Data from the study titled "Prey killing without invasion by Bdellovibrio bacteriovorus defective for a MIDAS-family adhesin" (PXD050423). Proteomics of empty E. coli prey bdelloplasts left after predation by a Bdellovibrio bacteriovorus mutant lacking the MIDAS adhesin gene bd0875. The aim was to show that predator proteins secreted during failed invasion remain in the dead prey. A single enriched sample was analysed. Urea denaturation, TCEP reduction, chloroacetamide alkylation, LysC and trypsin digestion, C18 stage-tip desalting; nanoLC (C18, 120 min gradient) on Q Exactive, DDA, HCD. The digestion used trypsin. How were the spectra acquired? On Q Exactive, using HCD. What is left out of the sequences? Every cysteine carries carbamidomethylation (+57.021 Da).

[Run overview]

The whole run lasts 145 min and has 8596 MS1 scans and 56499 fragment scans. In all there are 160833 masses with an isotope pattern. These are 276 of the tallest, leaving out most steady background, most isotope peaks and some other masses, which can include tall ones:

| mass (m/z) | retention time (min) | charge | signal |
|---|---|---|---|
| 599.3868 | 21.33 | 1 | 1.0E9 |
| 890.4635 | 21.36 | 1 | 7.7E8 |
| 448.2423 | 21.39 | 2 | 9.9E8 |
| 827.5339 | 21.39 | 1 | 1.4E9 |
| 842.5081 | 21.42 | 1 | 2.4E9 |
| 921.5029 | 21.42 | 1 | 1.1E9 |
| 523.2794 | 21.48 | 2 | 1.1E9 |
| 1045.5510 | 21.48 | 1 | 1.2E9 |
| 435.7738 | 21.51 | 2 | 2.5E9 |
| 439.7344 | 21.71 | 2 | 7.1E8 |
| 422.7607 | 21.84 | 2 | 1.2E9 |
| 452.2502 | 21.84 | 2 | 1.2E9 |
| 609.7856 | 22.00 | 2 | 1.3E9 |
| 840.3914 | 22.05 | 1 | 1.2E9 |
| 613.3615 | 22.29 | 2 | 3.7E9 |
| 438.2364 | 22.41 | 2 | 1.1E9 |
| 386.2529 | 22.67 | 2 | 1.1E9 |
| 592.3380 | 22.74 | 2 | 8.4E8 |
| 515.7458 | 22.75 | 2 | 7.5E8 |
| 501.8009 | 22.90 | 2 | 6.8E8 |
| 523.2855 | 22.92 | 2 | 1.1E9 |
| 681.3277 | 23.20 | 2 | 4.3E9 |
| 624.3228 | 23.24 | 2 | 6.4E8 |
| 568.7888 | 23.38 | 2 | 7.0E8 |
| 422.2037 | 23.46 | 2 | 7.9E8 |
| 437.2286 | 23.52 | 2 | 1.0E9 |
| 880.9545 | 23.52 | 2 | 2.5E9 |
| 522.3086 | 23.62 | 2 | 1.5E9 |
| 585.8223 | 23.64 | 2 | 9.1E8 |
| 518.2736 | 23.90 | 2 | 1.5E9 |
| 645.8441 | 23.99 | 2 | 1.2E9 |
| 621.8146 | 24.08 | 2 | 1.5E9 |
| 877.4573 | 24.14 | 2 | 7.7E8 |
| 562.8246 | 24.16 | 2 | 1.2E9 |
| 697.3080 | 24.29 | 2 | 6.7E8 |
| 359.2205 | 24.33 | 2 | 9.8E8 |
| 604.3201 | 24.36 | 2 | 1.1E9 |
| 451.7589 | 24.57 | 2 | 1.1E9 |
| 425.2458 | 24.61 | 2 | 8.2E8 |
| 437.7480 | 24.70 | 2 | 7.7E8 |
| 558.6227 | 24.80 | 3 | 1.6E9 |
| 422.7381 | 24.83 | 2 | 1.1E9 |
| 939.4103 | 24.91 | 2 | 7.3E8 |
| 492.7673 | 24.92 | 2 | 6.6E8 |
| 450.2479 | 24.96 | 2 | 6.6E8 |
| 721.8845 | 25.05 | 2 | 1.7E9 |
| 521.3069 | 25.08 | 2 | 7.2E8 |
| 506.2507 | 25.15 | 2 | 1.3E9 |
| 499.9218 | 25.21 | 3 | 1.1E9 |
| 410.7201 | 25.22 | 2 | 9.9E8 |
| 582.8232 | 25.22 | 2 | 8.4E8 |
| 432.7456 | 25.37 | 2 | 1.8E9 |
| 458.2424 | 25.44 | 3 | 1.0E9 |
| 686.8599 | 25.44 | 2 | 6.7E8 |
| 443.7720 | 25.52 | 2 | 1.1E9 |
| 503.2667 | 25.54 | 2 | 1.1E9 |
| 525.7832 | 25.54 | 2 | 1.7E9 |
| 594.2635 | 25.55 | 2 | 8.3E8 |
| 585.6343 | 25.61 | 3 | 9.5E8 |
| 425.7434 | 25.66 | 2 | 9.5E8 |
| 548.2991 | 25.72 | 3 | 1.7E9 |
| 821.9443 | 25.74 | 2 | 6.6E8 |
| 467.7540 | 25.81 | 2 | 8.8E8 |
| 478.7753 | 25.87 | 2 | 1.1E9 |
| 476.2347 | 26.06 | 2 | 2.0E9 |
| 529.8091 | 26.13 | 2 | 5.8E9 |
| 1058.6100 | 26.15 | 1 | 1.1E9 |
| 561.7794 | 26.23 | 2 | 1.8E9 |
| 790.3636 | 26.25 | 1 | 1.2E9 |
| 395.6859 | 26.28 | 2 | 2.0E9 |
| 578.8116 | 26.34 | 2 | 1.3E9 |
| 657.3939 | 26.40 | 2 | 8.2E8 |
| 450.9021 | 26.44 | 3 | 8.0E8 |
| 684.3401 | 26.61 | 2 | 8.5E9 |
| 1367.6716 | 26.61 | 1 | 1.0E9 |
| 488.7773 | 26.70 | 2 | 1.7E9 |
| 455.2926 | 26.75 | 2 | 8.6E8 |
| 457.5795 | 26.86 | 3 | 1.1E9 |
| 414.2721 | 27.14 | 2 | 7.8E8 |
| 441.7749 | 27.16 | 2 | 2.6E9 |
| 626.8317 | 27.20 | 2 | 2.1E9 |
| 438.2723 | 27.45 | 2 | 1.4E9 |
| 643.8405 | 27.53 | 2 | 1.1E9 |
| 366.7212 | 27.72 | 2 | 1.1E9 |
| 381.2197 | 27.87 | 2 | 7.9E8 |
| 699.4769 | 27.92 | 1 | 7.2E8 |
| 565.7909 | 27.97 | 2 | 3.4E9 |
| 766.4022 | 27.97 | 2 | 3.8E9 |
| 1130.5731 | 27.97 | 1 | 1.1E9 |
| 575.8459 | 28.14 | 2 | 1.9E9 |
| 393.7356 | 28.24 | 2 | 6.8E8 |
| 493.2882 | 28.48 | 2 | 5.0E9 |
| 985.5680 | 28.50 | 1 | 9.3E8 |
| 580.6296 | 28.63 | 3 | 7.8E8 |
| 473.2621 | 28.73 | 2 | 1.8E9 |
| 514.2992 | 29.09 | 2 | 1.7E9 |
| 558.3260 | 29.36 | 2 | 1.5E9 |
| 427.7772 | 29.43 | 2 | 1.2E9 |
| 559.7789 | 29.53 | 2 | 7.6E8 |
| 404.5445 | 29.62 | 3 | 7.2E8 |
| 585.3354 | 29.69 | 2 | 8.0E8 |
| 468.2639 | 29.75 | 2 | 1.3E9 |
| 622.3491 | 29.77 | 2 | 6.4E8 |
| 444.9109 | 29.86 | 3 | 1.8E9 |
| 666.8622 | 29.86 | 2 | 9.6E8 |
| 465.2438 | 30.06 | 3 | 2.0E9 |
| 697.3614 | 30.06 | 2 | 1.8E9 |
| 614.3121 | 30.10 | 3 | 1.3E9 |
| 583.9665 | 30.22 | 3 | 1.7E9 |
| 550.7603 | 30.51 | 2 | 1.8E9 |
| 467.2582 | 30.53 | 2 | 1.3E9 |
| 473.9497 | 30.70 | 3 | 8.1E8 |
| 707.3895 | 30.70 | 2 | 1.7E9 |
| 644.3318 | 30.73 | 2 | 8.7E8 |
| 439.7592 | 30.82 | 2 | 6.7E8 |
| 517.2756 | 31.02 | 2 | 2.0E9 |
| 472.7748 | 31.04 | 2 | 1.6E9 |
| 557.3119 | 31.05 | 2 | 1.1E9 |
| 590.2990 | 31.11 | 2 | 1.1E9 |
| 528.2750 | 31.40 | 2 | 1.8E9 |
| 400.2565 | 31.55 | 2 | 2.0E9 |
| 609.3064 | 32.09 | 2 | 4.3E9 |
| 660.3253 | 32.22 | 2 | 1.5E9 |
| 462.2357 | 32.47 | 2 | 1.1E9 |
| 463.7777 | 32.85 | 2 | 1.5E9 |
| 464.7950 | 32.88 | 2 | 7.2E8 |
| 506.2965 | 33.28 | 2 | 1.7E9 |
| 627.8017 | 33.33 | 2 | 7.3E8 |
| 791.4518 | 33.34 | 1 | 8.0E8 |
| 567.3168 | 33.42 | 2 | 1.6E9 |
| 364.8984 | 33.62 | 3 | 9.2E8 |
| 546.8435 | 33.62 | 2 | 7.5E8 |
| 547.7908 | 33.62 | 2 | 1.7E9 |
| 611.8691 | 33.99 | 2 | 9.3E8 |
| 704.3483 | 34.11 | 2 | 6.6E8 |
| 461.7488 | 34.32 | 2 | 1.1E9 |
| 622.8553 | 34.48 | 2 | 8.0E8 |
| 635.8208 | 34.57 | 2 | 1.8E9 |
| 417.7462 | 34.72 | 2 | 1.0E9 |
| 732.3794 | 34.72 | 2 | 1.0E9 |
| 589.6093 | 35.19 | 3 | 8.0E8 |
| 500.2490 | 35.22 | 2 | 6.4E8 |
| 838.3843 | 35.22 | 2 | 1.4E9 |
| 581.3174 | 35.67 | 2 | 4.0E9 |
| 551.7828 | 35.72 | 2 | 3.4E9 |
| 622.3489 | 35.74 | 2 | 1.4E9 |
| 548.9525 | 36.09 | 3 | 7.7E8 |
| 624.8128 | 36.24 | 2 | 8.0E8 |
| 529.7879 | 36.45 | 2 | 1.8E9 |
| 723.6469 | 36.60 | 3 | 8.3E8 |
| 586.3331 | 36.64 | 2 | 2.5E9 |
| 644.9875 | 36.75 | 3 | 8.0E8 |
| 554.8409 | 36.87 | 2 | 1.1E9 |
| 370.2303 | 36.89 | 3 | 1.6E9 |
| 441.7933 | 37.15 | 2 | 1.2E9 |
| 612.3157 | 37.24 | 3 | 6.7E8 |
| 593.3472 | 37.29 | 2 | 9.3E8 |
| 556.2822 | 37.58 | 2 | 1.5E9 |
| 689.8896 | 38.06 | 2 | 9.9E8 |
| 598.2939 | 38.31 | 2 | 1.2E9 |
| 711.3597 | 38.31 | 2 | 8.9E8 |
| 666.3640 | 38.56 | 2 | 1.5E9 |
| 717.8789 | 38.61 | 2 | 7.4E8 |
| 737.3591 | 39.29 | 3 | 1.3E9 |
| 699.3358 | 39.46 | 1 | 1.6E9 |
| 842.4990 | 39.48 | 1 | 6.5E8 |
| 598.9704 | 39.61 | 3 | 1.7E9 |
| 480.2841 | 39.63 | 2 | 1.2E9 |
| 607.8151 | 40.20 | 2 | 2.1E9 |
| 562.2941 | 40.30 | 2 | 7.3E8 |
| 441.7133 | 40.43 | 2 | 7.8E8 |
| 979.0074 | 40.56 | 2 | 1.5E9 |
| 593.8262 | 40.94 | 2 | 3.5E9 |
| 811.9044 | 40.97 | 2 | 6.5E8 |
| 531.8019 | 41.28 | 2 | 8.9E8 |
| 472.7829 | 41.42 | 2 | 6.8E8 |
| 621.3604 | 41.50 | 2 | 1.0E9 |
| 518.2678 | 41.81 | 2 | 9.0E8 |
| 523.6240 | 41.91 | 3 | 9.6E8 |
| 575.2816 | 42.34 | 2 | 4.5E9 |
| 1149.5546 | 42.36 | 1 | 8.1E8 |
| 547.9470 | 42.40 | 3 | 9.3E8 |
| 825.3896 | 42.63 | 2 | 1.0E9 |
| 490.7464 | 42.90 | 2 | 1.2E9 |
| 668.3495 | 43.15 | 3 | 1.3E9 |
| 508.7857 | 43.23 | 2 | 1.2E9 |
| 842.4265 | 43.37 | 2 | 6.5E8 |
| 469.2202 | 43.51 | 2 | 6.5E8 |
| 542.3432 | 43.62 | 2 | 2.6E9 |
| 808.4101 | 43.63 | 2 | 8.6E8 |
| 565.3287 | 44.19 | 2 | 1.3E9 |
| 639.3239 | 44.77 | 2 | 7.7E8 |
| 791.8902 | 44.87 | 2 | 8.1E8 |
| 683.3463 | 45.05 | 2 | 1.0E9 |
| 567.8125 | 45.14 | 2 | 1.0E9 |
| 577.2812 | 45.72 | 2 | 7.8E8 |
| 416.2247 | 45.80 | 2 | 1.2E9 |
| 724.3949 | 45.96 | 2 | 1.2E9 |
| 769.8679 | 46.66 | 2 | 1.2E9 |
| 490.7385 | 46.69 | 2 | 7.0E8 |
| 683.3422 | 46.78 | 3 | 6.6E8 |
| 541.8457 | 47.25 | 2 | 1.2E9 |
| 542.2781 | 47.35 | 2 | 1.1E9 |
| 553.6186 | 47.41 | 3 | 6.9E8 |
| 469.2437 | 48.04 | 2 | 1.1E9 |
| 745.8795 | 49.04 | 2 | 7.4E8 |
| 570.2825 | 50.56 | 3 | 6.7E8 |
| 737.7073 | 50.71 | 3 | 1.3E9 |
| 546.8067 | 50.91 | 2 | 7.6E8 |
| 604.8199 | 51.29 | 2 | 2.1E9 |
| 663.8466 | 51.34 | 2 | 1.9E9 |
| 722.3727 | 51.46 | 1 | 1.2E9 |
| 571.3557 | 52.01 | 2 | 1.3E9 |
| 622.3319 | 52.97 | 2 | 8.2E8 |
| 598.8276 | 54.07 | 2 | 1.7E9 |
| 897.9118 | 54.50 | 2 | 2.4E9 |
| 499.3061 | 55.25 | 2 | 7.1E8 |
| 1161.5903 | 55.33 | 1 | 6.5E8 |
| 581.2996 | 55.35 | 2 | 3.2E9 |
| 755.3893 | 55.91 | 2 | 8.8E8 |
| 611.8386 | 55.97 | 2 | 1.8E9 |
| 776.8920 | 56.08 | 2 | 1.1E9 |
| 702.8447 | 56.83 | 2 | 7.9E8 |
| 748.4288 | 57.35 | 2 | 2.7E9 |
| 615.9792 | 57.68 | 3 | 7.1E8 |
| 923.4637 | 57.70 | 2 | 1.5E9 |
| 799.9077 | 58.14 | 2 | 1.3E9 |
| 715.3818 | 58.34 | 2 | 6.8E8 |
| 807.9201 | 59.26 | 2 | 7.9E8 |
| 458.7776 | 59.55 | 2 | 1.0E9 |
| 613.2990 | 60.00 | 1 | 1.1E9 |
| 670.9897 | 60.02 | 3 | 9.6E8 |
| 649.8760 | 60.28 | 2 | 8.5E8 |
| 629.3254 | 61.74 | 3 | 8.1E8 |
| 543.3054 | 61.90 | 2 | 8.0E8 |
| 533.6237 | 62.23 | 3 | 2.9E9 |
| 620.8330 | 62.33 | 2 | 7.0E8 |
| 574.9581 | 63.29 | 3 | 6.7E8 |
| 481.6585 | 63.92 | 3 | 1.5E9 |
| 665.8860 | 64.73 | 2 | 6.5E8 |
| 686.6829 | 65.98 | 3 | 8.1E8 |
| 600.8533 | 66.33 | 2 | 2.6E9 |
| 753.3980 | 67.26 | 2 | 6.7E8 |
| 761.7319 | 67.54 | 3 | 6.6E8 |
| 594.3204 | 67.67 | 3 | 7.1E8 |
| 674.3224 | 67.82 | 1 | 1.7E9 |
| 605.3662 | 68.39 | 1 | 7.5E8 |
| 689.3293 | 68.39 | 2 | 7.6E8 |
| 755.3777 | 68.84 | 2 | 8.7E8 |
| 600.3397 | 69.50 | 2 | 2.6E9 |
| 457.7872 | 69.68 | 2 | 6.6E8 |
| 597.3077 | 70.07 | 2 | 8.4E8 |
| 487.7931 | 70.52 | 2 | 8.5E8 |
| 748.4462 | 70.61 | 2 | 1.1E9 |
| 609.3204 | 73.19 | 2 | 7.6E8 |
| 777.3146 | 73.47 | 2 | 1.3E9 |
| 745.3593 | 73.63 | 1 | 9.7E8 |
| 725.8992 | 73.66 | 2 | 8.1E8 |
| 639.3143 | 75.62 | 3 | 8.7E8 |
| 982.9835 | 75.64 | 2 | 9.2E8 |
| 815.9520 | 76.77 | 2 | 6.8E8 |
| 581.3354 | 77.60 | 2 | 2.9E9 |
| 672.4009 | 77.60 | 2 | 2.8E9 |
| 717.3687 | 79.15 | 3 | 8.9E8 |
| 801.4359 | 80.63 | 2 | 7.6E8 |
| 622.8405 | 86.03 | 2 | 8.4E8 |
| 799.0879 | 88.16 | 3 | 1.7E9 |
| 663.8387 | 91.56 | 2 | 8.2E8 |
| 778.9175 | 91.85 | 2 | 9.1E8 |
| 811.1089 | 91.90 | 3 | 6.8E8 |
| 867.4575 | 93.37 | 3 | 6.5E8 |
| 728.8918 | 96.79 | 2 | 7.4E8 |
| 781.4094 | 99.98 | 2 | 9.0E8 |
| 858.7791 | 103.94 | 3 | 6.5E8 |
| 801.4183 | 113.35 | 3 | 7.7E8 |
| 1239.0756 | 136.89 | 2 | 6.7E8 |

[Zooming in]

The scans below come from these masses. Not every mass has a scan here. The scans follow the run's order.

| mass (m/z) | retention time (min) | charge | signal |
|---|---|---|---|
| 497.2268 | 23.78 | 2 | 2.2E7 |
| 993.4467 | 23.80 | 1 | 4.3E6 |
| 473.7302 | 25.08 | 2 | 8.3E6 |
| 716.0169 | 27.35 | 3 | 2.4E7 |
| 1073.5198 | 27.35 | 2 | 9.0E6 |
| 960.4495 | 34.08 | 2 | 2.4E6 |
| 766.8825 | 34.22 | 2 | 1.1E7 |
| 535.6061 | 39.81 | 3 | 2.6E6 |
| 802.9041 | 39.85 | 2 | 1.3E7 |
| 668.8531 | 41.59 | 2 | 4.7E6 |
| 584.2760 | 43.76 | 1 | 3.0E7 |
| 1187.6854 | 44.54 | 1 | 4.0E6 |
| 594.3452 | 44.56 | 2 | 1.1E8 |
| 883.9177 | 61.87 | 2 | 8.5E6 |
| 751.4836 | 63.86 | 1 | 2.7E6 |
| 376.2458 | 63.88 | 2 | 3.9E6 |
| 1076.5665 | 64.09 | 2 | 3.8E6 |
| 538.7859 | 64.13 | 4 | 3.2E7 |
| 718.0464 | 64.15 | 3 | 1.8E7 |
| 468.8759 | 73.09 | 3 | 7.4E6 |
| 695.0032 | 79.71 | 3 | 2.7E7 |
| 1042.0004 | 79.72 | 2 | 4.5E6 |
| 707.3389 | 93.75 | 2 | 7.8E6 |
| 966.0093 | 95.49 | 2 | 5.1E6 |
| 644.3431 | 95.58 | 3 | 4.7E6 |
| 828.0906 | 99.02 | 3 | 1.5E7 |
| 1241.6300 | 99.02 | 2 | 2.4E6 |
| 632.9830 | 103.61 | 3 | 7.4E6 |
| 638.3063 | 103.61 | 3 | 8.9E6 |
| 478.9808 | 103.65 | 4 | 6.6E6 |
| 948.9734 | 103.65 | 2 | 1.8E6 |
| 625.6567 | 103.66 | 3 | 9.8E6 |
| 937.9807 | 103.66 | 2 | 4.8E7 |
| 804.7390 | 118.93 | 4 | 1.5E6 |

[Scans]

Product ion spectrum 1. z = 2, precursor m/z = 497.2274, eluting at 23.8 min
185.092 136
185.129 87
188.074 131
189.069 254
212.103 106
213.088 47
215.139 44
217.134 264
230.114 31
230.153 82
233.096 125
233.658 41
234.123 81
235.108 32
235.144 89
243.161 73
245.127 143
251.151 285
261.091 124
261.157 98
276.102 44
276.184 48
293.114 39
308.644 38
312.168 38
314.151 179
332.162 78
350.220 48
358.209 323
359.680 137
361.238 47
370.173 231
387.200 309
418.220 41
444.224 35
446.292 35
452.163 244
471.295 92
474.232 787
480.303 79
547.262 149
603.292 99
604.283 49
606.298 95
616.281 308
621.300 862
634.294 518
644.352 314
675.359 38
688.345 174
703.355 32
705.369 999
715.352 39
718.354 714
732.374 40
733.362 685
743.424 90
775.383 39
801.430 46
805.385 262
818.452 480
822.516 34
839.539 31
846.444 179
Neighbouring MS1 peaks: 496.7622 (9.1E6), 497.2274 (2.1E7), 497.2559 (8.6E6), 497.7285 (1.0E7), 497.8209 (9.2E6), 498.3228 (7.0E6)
First choice: GMSPFSPDR (99%)
Annotation: 387.200 (y3), 474.232 (y4), 621.300 (y5), 718.354 (y6), 359.680 (y6^2+), 805.385 (y7), 189.069 (b2), 276.102 (b3), 370.173 (y3-NH3), 603.292 (y5-H2O), 314.151 (int SPF-H2O), 332.162 (int SPF)

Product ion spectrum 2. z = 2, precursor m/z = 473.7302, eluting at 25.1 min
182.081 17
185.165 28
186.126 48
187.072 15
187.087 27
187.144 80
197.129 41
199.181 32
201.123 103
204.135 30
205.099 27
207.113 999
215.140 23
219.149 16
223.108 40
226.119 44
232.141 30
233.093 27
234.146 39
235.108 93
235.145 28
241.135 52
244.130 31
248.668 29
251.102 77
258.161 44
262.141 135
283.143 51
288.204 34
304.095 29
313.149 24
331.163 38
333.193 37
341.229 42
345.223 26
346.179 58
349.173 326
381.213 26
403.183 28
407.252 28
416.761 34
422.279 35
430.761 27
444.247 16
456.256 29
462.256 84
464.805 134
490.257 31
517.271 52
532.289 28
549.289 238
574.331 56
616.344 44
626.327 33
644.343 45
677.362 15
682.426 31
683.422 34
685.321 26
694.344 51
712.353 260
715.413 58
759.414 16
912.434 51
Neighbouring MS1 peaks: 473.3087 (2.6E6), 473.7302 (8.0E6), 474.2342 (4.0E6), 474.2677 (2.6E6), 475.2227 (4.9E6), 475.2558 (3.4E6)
First choice: SFYSLSDK (99%)
Annotation: 262.141 (y2), 349.173 (y3), 462.256 (y4), 549.289 (y5), 712.353 (y6), 235.108 (b2), 685.321 (b6), 244.130 (y2-H2O), 331.163 (y3-H2O), 444.247 (y4-H2O), 694.344 (y6-H2O), 207.113 (a2), 201.123 (int SL), 223.108 (int YS-CO), 233.093 (int YS-H2O), 251.102 (int YS), 403.183 (int SLSD)

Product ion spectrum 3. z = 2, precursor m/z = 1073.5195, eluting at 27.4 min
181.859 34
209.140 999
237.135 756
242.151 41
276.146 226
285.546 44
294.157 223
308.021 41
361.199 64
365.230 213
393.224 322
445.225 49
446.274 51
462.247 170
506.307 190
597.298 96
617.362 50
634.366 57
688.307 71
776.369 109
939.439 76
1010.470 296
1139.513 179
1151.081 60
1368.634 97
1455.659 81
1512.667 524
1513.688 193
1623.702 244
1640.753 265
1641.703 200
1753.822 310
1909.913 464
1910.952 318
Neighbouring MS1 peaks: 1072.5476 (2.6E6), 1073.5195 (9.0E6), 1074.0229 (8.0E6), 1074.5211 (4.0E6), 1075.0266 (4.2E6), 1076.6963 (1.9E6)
First choice: HVGVLQGSTQEAYANETWR (99%)
Annotation: 361.199 (y2), 462.247 (y3), 776.369 (y6), 939.439 (y7), 1010.470 (y8), 1139.513 (y9), 1368.634 (y11), 1455.659 (y12), 1512.667 (y13), 1640.753 (y14), 1753.822 (y15), 1909.913 (y17), 237.135 (b2), 294.157 (b3), 393.224 (b4), 506.307 (b5), 634.366 (b6), 445.225 (y3-NH3), 688.307 (y5-NH3), 1623.702 (y14-NH3), 276.146 (b3-H2O), 209.140 (a2), 365.230 (a4), 242.151 (int LQ)

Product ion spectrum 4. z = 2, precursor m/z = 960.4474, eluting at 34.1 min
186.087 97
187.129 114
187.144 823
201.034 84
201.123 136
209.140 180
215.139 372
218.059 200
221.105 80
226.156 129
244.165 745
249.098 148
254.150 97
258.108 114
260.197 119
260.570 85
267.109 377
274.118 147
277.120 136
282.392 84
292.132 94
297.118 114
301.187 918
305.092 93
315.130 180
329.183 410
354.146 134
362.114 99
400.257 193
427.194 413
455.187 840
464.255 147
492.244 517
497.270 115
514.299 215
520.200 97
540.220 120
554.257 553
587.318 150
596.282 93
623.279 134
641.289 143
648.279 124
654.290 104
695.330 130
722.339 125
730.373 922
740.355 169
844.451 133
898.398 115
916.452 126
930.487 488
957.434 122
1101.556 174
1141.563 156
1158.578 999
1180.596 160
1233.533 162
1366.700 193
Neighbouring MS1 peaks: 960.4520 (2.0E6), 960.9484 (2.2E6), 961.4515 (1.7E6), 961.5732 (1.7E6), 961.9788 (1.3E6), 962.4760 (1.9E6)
First choice: TLGCGSWGGNSISENVGPK (99%)
Annotation: 244.165 (y2), 301.187 (y3), 400.257 (y4), 514.299 (y5), 730.373 (y7), 930.487 (y9), 1101.556 (y11), 1158.578 (y12), 215.139 (b2), 226.156 (y2-H2O), 497.270 (y5-NH3), 254.150 (b3-H2O), 187.144 (a2), 201.123 (int SI), 218.059 (int GC), 274.118 (int SW), 305.092 (int CGS), 362.114 (int GCGS)

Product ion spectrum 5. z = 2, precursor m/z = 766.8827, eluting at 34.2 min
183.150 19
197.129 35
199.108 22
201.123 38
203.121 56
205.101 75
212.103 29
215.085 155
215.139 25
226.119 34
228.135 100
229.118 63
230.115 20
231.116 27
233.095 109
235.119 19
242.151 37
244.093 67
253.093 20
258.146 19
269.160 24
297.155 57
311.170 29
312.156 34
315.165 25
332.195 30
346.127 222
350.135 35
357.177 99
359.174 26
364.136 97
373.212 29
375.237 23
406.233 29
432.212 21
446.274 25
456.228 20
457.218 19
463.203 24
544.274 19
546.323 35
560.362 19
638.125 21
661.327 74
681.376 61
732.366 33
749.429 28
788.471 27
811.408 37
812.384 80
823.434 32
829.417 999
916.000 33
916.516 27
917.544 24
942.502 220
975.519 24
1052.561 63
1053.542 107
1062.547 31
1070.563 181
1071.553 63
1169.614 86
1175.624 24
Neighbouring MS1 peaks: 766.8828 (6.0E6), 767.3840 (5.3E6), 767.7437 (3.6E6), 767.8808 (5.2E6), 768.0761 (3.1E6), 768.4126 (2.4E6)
First choice: MTMVQLPAGATQER (99%)
Annotation: 432.212 (y3), 661.327 (y6), 732.366 (y7), 829.417 (y8), 942.502 (y9), 1070.563 (y10), 1169.614 (y11), 233.095 (b2), 364.136 (b3), 463.203 (b4), 811.408 (y8-H2O), 812.384 (y8-NH3), 1052.561 (y10-H2O), 1053.542 (y10-NH3), 215.085 (b2-H2O), 346.127 (b3-H2O), 205.101 (a2), 203.121 (int MV-CO), 212.103 (int TQ-H2O), 226.119 (int PAG), 228.135 (int VQ), 230.115 (int TQ), 231.116 (int MV), 242.151 (int QL), 297.155 (int PAGA), 359.174 (int MVQ)

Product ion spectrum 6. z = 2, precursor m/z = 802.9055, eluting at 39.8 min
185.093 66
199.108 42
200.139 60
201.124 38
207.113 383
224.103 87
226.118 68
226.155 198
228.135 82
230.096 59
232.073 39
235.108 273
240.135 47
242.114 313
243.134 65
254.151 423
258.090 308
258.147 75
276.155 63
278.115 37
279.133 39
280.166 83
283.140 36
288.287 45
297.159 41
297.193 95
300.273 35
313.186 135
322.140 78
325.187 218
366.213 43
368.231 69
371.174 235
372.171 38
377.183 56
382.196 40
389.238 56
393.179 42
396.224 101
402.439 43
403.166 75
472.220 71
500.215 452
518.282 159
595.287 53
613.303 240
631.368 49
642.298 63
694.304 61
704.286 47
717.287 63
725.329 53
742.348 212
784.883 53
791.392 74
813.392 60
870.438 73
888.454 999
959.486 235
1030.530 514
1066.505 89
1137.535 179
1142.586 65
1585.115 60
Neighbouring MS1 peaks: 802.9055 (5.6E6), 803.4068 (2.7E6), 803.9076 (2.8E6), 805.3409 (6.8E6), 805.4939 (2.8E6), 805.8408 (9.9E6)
First choice: AYSPGVAAPCLEIEK (99%)
Annotation: 276.155 (y2), 389.238 (y3), 518.282 (y4), 631.368 (y5), 791.392 (y6), 888.454 (y7), 959.486 (y8), 1030.530 (y9), 235.108 (b2), 322.140 (b3), 258.147 (y2-H2O), 870.438 (y7-H2O), 207.113 (a2), 224.103 (int SPG-H2O), 228.135 (int GVA), 240.135 (int AAP), 242.114 (int SPG), 254.151 (int PGV), 325.187 (int PGVA), 371.174 (int PCL), 396.224 (int PGVAA), 403.166 (int CLE), 500.215 (int PCLE), 613.303 (int PCLEI), 742.348 (int PCLEIE)

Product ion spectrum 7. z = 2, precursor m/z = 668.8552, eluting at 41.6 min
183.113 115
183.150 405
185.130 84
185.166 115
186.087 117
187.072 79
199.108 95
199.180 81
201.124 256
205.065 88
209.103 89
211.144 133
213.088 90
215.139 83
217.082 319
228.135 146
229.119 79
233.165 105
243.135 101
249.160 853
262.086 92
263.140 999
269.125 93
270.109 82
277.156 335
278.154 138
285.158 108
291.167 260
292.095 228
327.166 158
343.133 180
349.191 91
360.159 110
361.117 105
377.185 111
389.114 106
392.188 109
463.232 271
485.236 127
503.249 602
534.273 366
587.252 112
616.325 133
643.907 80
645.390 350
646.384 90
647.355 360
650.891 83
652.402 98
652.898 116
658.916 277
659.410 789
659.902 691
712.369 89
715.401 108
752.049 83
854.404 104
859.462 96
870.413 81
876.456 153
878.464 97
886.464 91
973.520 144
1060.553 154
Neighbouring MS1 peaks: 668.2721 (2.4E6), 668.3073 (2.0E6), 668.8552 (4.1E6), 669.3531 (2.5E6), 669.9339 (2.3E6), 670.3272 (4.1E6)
First choice: IYSPTQLANAMK (90%)
Annotation: 278.154 (y2), 349.191 (y3), 463.232 (y4), 534.273 (y5), 647.355 (y6), 876.456 (y8), 973.520 (y9), 1060.553 (y10), 277.156 (b2), 249.160 (a2), 327.166 (int PTQ)
Looks chimeric with: TDLEYVLPDGSK [z=2] - 217.082 (b2), 291.167 (y3), 503.249 (y5), 715.401 (y7), 878.464 (y8)

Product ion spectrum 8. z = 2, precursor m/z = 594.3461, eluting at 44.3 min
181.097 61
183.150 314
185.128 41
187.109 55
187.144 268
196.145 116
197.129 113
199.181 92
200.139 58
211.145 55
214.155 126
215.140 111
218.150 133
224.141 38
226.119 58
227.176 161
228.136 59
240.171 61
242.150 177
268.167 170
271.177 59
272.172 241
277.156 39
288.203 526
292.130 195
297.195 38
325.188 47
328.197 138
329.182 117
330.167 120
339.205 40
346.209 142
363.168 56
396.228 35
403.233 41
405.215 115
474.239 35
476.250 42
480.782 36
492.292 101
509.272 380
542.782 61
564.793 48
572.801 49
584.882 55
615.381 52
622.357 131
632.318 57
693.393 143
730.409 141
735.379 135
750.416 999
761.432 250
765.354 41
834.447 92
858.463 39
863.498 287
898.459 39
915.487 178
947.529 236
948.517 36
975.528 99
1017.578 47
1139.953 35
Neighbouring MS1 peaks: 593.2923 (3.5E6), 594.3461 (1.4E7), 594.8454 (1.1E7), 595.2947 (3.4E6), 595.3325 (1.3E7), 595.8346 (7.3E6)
First choice: GLGPIGAIYQAK (99%)
Annotation: 218.150 (y2), 346.209 (y3), 509.272 (y4), 622.357 (y5), 693.393 (y6), 750.416 (y7), 863.498 (y8), 480.782 (y9^2+), 1017.578 (y10), 228.136 (b3), 325.188 (b4), 328.197 (y3-H2O), 329.182 (y3-NH3), 200.139 (a3), 297.195 (a4), 242.150 (int IGA), 268.167 (int LGP), 339.205 (int PIGA), 363.168 (int YQA), 405.215 (int IYQ), 476.250 (int AIYQ)

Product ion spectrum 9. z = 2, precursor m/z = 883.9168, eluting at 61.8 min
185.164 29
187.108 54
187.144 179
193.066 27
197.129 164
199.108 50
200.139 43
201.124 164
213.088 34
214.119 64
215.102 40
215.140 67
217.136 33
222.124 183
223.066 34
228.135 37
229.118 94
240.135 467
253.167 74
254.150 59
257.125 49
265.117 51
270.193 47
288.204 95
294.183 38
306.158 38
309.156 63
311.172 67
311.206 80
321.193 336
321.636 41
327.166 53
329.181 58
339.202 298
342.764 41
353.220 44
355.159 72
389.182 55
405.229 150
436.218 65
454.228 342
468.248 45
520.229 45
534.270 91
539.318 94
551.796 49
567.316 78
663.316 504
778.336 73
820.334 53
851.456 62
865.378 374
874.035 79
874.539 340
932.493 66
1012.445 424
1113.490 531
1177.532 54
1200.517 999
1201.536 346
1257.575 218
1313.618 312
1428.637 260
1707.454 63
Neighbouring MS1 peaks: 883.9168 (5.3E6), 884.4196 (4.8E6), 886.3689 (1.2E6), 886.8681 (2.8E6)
First choice: [Gln->pyro-Glu]-QKVDLSTFSDEEVMR (99%)
Annotation: 306.158 (y2), 405.229 (y3), 534.270 (y4), 663.316 (y5), 778.336 (y6), 865.378 (y7), 1012.445 (y8), 1113.490 (y9), 1200.517 (y10), 1313.618 (y11), 1428.637 (y12), 240.135 (b2), 339.202 (b3), 454.228 (b4), 567.316 (b5), 222.124 (b2-H2O), 321.193 (b3-H2O), 436.218 (b4-H2O), 311.206 (a3), 539.318 (a5), 187.108 (int VD-CO), 201.124 (int LS), 215.102 (int VD), 229.118 (int DL)

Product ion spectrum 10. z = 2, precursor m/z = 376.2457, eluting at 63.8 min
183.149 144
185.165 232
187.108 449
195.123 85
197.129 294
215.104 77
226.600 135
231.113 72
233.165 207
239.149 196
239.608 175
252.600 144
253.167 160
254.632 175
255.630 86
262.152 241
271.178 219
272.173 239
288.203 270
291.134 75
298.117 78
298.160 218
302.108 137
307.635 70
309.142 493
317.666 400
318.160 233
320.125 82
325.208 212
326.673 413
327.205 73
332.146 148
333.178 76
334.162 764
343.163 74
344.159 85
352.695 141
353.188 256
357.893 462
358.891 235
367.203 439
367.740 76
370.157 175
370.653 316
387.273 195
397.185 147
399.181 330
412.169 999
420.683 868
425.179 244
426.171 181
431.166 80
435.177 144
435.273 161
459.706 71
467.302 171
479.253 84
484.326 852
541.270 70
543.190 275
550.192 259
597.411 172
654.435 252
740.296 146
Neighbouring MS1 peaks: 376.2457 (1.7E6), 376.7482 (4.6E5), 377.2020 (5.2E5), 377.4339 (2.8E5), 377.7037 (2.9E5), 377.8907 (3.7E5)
First choice: PGLPVIR (90%)
Annotation: 288.203 (y2), 387.273 (y3), 484.326 (y4), 597.411 (y5), 654.435 (y6), 271.178 (y2-NH3), 467.302 (y4-NH3)

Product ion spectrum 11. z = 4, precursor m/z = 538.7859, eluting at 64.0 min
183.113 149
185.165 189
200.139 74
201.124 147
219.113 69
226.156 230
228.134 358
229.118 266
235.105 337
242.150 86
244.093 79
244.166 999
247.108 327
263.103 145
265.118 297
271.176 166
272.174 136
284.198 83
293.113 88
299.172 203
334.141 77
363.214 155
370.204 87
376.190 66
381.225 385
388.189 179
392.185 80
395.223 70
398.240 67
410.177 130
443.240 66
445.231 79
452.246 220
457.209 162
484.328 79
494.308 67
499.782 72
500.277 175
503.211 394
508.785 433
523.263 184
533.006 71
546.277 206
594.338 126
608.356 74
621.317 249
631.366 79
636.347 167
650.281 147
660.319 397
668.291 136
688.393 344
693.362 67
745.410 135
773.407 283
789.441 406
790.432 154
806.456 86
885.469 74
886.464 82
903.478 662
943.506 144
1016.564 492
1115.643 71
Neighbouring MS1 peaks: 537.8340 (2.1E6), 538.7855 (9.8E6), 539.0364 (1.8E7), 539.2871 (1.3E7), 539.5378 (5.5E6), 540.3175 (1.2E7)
First choice: EYLDFAGGIAVLNTGHLHPK (99%)
Annotation: 244.166 (y2), 381.225 (y3), 494.308 (y4), 631.366 (y5), 688.393 (y6), 789.441 (y7), 395.223 (y7^2+), 903.478 (y8), 452.246 (y8^2+), 1016.564 (y9), 508.785 (y9^2+), 1115.643 (y10), 293.113 (b2), 668.291 (b5), 886.464 (b17^2+), 226.156 (y2-H2O), 363.214 (y3-H2O), 885.469 (y8-H2O), 443.240 (y8-H2O^2+), 499.782 (y9-H2O^2+), 500.277 (y9-NH3^2+), 388.189 (b3-H2O), 503.211 (b4-H2O), 650.281 (b5-H2O), 265.118 (a2), 200.139 (int LN-CO), 201.124 (int LD-CO), 219.113 (int FA), 228.134 (int LN), 229.118 (int LD), 242.150 (int GIA), 263.103 (int DF), 284.198 (int IAV), 299.172 (int AGGI), 334.141 (int DFA), 376.190 (int LDF), 392.185 (int YLD), 398.240 (int AVLN), 410.177 (int NTGH), 445.231 (int GHLH)

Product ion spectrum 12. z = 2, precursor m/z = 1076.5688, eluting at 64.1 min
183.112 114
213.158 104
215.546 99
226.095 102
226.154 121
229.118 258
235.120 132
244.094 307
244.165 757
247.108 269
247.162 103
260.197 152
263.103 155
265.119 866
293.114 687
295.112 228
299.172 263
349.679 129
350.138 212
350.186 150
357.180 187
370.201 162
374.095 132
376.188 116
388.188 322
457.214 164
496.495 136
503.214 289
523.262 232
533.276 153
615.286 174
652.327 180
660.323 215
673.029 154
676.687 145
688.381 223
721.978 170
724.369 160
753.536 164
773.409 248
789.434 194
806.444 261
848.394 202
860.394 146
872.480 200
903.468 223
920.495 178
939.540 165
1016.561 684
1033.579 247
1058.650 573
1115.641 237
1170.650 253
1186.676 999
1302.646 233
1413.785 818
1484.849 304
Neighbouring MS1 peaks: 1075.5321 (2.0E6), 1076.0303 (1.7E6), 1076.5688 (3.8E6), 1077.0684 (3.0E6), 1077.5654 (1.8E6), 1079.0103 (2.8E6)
The same neutral mass as scan 11, in a different charge state and at about the same time. Shared peaks include scan 11's b2, y2, y6, y7, y8, y9 and y10.
First choice: EYLDFAGGIAVLNTGHLHPK (99%)
Annotation: 244.165 (y2), 688.381 (y6), 789.434 (y7), 903.468 (y8), 1016.561 (y9), 1115.641 (y10), 1186.676 (y11), 1413.785 (y14), 1484.849 (y15), 293.114 (b2), 226.154 (y2-H2O), 388.188 (b3-H2O), 503.214 (b4-H2O), 265.119 (a2), 213.158 (int VL), 229.118 (int LD), 235.120 (int HP), 263.103 (int DF), 299.172 (int AGGI), 376.188 (int LDF)

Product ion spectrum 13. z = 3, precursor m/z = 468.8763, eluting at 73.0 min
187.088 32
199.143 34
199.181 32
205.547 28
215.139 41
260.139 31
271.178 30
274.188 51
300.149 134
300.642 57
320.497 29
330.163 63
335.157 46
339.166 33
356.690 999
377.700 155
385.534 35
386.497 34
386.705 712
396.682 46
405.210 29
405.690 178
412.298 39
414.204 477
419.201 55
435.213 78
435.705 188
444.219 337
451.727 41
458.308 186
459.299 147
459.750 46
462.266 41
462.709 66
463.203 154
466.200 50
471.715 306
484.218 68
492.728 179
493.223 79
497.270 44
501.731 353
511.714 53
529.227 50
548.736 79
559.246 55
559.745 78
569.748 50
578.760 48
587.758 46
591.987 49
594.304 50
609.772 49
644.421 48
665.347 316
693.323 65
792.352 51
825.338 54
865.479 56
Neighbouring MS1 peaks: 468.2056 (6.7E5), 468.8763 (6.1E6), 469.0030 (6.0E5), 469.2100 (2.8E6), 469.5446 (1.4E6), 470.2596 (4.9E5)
First choice: no peptide assigned

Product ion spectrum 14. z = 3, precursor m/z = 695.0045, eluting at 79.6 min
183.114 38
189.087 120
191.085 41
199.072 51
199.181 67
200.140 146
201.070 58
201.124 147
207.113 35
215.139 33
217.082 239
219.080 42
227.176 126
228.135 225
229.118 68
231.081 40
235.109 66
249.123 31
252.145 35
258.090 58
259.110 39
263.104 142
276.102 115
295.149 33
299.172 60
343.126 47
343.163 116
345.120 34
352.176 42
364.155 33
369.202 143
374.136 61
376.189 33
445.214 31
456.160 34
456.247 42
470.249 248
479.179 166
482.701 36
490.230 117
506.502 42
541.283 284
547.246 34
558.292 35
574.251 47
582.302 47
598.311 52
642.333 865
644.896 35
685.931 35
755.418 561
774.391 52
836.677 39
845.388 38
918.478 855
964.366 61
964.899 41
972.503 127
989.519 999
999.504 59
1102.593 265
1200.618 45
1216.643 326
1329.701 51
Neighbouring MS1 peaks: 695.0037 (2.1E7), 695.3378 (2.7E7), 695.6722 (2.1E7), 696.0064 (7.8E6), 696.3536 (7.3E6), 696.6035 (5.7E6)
First choice: SGMSEFDINIAYLTATGHR (98%)
Annotation: 369.202 (y3), 470.249 (y4), 541.283 (y5), 642.333 (y6), 755.418 (y7), 918.478 (y8), 989.519 (y9), 1102.593 (y10), 1216.643 (y11), 276.102 (b3), 295.149 (y2-NH3), 352.176 (y3-NH3), 972.503 (y9-NH3), 258.090 (b3-H2O), 345.120 (b4-H2O), 964.366 (b9-NH3), 189.087 (int SE-CO), 191.085 (int MS-CO), 199.072 (int SE-H2O), 200.140 (int IN-CO), 201.070 (int MS-H2O), 201.124 (int DI-CO), 207.113 (int AY-CO), 215.139 (int LT), 217.082 (int SE), 219.080 (int MS), 228.135 (int IN), 229.118 (int DI), 235.109 (int AY), 263.104 (int FD), 299.172 (int NIA), 343.163 (int DIN), 376.189 (int FDI), 456.247 (int DINI), 479.179 (int SEFD), 490.230 (int FDIN)

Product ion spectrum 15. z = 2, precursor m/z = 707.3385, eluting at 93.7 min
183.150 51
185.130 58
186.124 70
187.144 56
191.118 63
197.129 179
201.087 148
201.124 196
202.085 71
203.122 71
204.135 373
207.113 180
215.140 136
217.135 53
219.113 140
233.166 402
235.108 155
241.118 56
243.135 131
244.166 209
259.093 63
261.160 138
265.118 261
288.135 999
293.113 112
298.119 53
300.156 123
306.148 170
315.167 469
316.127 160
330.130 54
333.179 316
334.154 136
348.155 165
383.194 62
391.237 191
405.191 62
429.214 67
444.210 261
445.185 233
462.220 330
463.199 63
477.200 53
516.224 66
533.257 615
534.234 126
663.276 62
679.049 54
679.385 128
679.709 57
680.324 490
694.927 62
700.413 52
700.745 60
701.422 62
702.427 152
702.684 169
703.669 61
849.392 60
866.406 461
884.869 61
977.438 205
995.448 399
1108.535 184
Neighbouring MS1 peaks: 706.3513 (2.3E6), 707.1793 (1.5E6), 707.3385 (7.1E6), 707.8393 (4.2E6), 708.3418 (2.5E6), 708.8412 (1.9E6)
First choice: ASFIEWFAEEGK (99%)
Annotation: 204.135 (y2), 333.179 (y3), 462.220 (y4), 533.257 (y5), 680.324 (y6), 866.406 (y7), 995.448 (y8), 1108.535 (y9), 306.148 (b3), 186.124 (y2-H2O), 315.167 (y3-H2O), 444.210 (y4-H2O), 977.438 (y8-H2O), 288.135 (b3-H2O), 191.118 (int FA-CO), 201.087 (int AE), 207.113 (int SF-CO), 215.140 (int IE-CO), 219.113 (int FA), 233.166 (int FI-CO), 235.108 (int SF), 243.135 (int IE), 259.093 (int EE), 261.160 (int FI), 330.130 (int AEE), 334.154 (int WF), 348.155 (int FAE), 405.191 (int WFA), 429.214 (int IEW), 445.185 (int EWF-H2O), 463.199 (int EWF), 477.200 (int FAEE), 534.234 (int EWFA)

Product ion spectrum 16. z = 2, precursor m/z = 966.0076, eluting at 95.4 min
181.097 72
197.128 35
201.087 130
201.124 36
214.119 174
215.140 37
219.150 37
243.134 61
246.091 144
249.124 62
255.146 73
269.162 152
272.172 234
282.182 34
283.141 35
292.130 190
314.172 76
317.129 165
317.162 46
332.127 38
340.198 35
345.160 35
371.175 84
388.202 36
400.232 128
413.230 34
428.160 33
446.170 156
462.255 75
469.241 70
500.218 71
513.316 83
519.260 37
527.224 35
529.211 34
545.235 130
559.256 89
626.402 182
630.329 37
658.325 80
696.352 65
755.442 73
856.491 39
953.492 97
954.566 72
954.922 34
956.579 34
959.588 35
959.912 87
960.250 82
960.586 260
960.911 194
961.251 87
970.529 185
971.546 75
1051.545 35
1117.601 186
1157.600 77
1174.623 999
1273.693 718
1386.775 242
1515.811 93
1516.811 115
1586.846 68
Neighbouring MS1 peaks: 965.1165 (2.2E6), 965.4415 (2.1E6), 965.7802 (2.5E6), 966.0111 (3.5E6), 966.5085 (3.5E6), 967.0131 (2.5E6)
First choice: VGGMAEIVGFNTELLQPR (99%)
Annotation: 272.172 (y2), 400.232 (y3), 513.316 (y4), 626.402 (y5), 755.442 (y6), 856.491 (y7), 970.529 (y8), 1117.601 (y9), 1174.623 (y10), 1273.693 (y11), 1386.775 (y12), 1515.811 (y13), 1586.846 (y14), 214.119 (b3), 345.160 (b4), 545.235 (b6), 658.325 (b7), 255.146 (y2-NH3), 1157.600 (y10-NH3), 527.224 (b6-H2O), 317.162 (a4), 630.329 (a7), 201.087 (int AE), 215.140 (int EI-CO), 243.134 (int EI), 246.091 (int GGM), 314.172 (int AEI), 317.129 (int GGMA), 332.127 (int MAE), 1516.811 (y13 isotope)

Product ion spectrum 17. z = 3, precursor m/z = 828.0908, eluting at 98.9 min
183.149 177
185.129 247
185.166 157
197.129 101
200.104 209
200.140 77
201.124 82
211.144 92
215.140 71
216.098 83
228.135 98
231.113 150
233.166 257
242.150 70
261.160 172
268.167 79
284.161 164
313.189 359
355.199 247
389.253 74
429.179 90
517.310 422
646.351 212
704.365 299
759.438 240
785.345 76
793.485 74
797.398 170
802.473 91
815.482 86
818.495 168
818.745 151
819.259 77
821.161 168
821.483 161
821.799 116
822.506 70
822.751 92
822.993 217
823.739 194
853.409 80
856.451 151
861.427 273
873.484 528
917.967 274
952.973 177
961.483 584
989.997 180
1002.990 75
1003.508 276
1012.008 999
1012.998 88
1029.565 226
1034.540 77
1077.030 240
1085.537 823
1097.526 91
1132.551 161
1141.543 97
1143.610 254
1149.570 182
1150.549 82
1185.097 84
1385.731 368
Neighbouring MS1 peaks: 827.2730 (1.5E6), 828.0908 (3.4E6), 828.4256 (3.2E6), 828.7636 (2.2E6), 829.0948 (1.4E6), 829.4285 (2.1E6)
First choice: LAQFTSLQADLENGVNLEQTIR and a sodium ion in place of a proton (+21.982 Da), position not fixed by the fragments (90%)
Annotation: 389.253 (y3), 517.310 (y4), 646.351 (y5), 759.438 (y6), 873.484 (y7), 1029.565 (y9), 1143.610 (y10), 1385.731 (y12), 797.398 (y14^2+), 861.427 (y15^2+), 917.967 (y16^2+), 961.483 (y17^2+), 1012.008 (y18^2+), 1085.537 (y19^2+), 1149.570 (y20^2+), 1185.097 (y21^2+), 185.129 (b2), 313.189 (b3), 1097.526 (b10), 856.451 (y7-NH3), 952.973 (y17-NH3^2+), 1002.990 (y18-H2O^2+), 1003.508 (y18-NH3^2+), 1077.030 (y19-NH3^2+), 197.129 (int TI-H2O), 200.104 (int AQ), 200.140 (int NL-CO), 201.124 (int SL), 215.140 (int TI), 228.135 (int NL), 242.150 (int LQ)

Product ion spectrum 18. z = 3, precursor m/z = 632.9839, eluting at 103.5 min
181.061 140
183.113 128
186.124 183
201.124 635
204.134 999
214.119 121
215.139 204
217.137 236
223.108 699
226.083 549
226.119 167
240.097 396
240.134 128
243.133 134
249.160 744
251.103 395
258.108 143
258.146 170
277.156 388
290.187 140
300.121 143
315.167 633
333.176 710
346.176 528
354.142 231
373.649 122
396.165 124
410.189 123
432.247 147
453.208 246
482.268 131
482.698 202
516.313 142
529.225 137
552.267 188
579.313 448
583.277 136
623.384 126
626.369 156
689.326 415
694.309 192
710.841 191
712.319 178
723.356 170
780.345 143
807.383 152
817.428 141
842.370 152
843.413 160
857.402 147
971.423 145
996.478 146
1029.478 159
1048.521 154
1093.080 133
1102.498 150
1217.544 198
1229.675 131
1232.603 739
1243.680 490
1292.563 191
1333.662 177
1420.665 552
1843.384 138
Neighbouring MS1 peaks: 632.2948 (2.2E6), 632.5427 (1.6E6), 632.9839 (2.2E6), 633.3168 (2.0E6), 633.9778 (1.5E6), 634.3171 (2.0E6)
First choice: ISYISTGGGAFLEFVEGK with a sodium ion in place of a proton (+21.982 Da); the site is not settled (90%)
Annotation: 204.134 (y2), 333.176 (y3), 432.247 (y4), 579.313 (y5), 843.413 (y7), 1232.603 (y12), 1333.662 (y13), 1420.665 (y14), 710.841 (y14^2+), 201.124 (b2), 186.124 (y2-H2O), 315.167 (y3-H2O), 712.319 (y6-H2O), 183.113 (b2-H2O), 346.176 (b3-H2O)

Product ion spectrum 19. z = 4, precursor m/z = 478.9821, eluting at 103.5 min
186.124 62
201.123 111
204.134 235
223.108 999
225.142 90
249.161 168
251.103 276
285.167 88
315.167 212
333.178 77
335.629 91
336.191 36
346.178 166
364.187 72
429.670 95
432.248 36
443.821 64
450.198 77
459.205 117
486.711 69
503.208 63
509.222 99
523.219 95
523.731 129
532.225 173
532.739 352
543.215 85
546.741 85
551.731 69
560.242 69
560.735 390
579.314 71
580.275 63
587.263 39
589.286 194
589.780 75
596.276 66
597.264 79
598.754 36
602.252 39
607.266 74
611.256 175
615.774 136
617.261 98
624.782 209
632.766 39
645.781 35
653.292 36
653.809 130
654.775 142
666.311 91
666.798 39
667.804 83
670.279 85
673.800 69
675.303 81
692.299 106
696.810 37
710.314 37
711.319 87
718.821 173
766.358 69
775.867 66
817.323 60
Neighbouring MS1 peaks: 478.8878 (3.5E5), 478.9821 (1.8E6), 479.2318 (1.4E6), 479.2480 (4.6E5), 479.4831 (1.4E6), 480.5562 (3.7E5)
Relative to scan 18, the neutral mass is about 15.97 Da heavier. Recurring here: that scan's b2, y2, y3, y4 and y5. Shifted by that mass, divided by the ion's charge: scan 18's y14^2+ to 718.821.
First choice: ISYISTGGGAFLEFVEGK and a calcium ion in place of two protons (+37.947 Da), position not fixed by the fragments (90%)
Annotation: 204.134 (y2), 333.178 (y3), 432.248 (y4), 579.314 (y5), 596.276 (y11^2+), 624.782 (y12^2+), 675.303 (y13^2+), 718.821 (y14^2+), 201.123 (b2), 364.187 (b3), 186.124 (y2-H2O), 315.167 (y3-H2O), 587.263 (y11-H2O^2+), 615.774 (y12-H2O^2+), 666.798 (y13-NH3^2+), 710.314 (y14-NH3^2+), 766.358 (y15-H2O^2+), 346.178 (b3-H2O), 336.191 (a3)

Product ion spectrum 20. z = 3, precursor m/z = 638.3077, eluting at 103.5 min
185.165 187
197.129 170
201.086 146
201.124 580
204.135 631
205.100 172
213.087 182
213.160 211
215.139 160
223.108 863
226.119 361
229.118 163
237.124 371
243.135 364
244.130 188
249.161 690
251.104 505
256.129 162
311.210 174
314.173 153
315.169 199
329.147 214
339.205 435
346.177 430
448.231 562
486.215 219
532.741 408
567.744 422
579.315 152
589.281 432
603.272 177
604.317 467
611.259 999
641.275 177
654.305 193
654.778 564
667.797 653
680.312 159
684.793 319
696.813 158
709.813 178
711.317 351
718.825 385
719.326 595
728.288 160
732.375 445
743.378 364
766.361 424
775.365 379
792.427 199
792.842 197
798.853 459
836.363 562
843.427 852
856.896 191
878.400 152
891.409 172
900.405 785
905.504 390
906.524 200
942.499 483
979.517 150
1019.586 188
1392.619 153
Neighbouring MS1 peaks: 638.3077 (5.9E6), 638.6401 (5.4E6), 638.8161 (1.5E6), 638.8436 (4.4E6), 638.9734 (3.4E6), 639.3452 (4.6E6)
First choice: ISYISTGGGAFLEFVEGK with a potassium ion in place of a proton (+37.956 Da) (unlocalised) (40%)
Annotation: 204.135 (y2), 579.315 (y5), 718.825 (y14^2+), 775.365 (y15^2+), 856.896 (y16^2+), 900.405 (y17^2+), 201.124 (b2), 315.169 (y3-H2O), 728.288 (y6-H2O), 709.813 (y14-H2O^2+), 766.361 (y15-H2O^2+), 891.409 (y17-H2O^2+), 346.177 (b3-H2O), 719.326 (y14^2+ isotope)

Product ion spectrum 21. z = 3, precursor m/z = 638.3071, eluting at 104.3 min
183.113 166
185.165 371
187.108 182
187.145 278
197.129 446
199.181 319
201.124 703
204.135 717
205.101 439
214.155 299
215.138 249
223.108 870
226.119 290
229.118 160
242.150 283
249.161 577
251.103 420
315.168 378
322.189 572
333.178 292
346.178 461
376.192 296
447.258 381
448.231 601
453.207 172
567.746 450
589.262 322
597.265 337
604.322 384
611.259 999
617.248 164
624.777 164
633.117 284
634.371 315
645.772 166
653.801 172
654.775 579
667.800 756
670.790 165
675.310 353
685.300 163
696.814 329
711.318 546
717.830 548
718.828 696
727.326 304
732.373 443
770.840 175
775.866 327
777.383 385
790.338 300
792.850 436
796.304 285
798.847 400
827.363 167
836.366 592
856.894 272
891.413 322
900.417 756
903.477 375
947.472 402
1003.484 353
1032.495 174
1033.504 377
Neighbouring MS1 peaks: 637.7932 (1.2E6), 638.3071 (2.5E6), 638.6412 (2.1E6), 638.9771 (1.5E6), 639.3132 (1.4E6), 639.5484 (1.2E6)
First choice: ISYISTGGGAFLEFVEGK plus a calcium ion in place of two protons (+37.947 Da), site not determined (40%)
Annotation: 204.135 (y2), 333.178 (y3), 624.777 (y12^2+), 675.310 (y13^2+), 718.828 (y14^2+), 856.894 (y16^2+), 900.417 (y17^2+), 201.124 (b2), 187.108 (y2-NH3), 315.168 (y3-H2O), 891.413 (y17-H2O^2+), 183.113 (b2-H2O), 346.178 (b3-H2O)

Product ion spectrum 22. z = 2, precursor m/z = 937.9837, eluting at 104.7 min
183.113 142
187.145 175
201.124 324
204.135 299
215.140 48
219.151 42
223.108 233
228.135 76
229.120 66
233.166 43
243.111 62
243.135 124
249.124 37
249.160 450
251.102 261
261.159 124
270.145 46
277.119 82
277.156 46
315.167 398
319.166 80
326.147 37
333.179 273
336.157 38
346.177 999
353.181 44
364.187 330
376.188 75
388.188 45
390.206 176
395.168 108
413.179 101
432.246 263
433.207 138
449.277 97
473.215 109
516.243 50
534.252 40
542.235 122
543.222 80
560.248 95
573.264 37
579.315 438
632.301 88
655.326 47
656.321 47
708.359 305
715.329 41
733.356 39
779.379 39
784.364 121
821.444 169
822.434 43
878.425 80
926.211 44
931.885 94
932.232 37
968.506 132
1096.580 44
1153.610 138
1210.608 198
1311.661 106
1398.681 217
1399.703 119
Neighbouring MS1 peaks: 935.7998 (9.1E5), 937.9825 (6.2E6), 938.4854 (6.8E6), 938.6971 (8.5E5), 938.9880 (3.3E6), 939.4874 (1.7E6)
Against scan 18, the neutral mass is about 21.98 Da lighter. Recurring here: scan 18's b2, y2, y3, y4 and y5. Moved by the same mass: that scan's y7 to 821.444, y12 to 1210.608, y13 to 1311.661, y14 to 1398.681.
First choice: ISYISTGGGAFLEFVEGK (99%)
Annotation: 204.135 (y2), 333.179 (y3), 432.246 (y4), 579.315 (y5), 708.359 (y6), 821.444 (y7), 968.506 (y8), 1096.580 (y10), 1153.610 (y11), 1210.608 (y12), 1311.661 (y13), 656.321 (y13^2+), 1398.681 (y14), 201.124 (b2), 364.187 (b3), 315.167 (y3-H2O), 183.113 (b2-H2O), 346.177 (b3-H2O), 215.140 (int LE-CO), 223.108 (int SY-CO), 229.120 (int VE), 233.166 (int FL-CO), 243.111 (int GGGA), 243.135 (int LE), 249.124 (int EF-CO), 249.160 (int YI-CO), 251.102 (int SY), 261.159 (int FL), 277.119 (int EF), 277.156 (int YI), 376.188 (int EFV), 390.206 (int FLE), 433.207 (int FVEG)

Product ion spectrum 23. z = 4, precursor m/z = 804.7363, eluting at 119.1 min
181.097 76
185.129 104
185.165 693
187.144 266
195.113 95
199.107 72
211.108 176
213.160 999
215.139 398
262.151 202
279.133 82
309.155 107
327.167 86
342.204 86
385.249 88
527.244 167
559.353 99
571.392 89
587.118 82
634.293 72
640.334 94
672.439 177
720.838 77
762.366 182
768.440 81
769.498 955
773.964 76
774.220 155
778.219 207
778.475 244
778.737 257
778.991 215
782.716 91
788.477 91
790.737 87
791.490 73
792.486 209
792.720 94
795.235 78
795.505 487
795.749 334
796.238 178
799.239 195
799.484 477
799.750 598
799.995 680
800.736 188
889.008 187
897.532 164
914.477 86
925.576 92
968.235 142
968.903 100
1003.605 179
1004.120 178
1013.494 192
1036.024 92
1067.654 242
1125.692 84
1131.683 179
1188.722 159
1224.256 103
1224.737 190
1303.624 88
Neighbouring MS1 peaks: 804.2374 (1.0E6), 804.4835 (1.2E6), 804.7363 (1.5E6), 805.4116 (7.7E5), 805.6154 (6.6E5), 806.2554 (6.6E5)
First choice: VLVPTQEAIQKLVAARLAADVTGVPTLLVAR as its M+3 isotope (90%)
Annotation: 571.392 (y5), 672.439 (y6), 769.498 (y7), 385.249 (y7^2+), 925.576 (y9), 1125.692 (y11), 897.532 (y18^2+), 1003.605 (y20^2+), 1067.654 (y21^2+), 1131.683 (y22^2+), 792.486 (y23^3+), 213.160 (b2), 185.165 (a2), 799.484 (parent-H2O^4+), 309.155 (int PTQ-H2O), 327.167 (int PTQ), 527.244 (int PTQEA)

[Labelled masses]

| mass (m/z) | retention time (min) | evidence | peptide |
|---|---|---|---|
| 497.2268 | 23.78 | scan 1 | GMSPFSPDR |
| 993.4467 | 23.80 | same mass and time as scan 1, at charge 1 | GMSPFSPDR |
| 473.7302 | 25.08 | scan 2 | SFYSLSDK |
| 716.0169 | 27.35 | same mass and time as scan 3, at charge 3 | HVGVLQGSTQEAYANETWR |
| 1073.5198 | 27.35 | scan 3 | HVGVLQGSTQEAYANETWR |
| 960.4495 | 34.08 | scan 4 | TLGCGSWGGNSISENVGPK |
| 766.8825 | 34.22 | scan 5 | MTMVQLPAGATQER |
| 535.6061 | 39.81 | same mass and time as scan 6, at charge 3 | AYSPGVAAPCLEIEK |
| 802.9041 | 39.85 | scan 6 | AYSPGVAAPCLEIEK |
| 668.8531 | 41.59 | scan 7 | IYSPTQLANAMK |
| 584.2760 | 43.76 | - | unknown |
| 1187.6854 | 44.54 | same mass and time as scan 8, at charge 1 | GLGPIGAIYQAK |
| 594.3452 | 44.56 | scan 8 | GLGPIGAIYQAK |
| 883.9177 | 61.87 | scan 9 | [Gln->pyro-Glu]-QKVDLSTFSDEEVMR |
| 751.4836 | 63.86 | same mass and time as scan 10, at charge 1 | PGLPVIR |
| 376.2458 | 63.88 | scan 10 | PGLPVIR |
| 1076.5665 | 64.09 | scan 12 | EYLDFAGGIAVLNTGHLHPK |
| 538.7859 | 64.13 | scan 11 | EYLDFAGGIAVLNTGHLHPK |
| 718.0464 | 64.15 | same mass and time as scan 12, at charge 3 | EYLDFAGGIAVLNTGHLHPK |
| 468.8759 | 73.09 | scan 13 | unknown |
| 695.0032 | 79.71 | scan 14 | SGMSEFDINIAYLTATGHR |
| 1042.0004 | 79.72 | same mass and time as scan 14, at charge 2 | SGMSEFDINIAYLTATGHR |
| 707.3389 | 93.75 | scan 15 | ASFIEWFAEEGK |
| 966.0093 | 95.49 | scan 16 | VGGMAEIVGFNTELLQPR |
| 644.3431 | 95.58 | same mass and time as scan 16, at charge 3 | VGGMAEIVGFNTELLQPR |
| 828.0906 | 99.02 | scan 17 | LAQFTSLQADLENGVNLEQTIR plus a sodium ion in place of a proton (+21.982 Da), site not determined |
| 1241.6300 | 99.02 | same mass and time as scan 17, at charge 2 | LAQFTSLQADLENGVNLEQTIR + a sodium ion in place of a proton (+21.982 Da) (site open) |
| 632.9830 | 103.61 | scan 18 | ISYISTGGGAFLEFVEGK and a sodium ion in place of a proton (+21.982 Da), position not fixed by the fragments |
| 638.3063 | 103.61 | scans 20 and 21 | ISYISTGGGAFLEFVEGK and a potassium ion in place of a proton (+37.956 Da), position not fixed by the fragments (only a guess) |
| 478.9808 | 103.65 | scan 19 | ISYISTGGGAFLEFVEGK plus a calcium ion in place of two protons (+37.947 Da), site not determined |
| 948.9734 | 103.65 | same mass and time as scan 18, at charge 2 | ISYISTGGGAFLEFVEGK with a sodium ion in place of a proton (+21.982 Da); the site is not settled |
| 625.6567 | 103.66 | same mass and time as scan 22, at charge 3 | ISYISTGGGAFLEFVEGK |
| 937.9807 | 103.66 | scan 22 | ISYISTGGGAFLEFVEGK |
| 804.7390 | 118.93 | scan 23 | VLVPTQEAIQKLVAARLAADVTGVPTLLVAR as its M+3 isotope |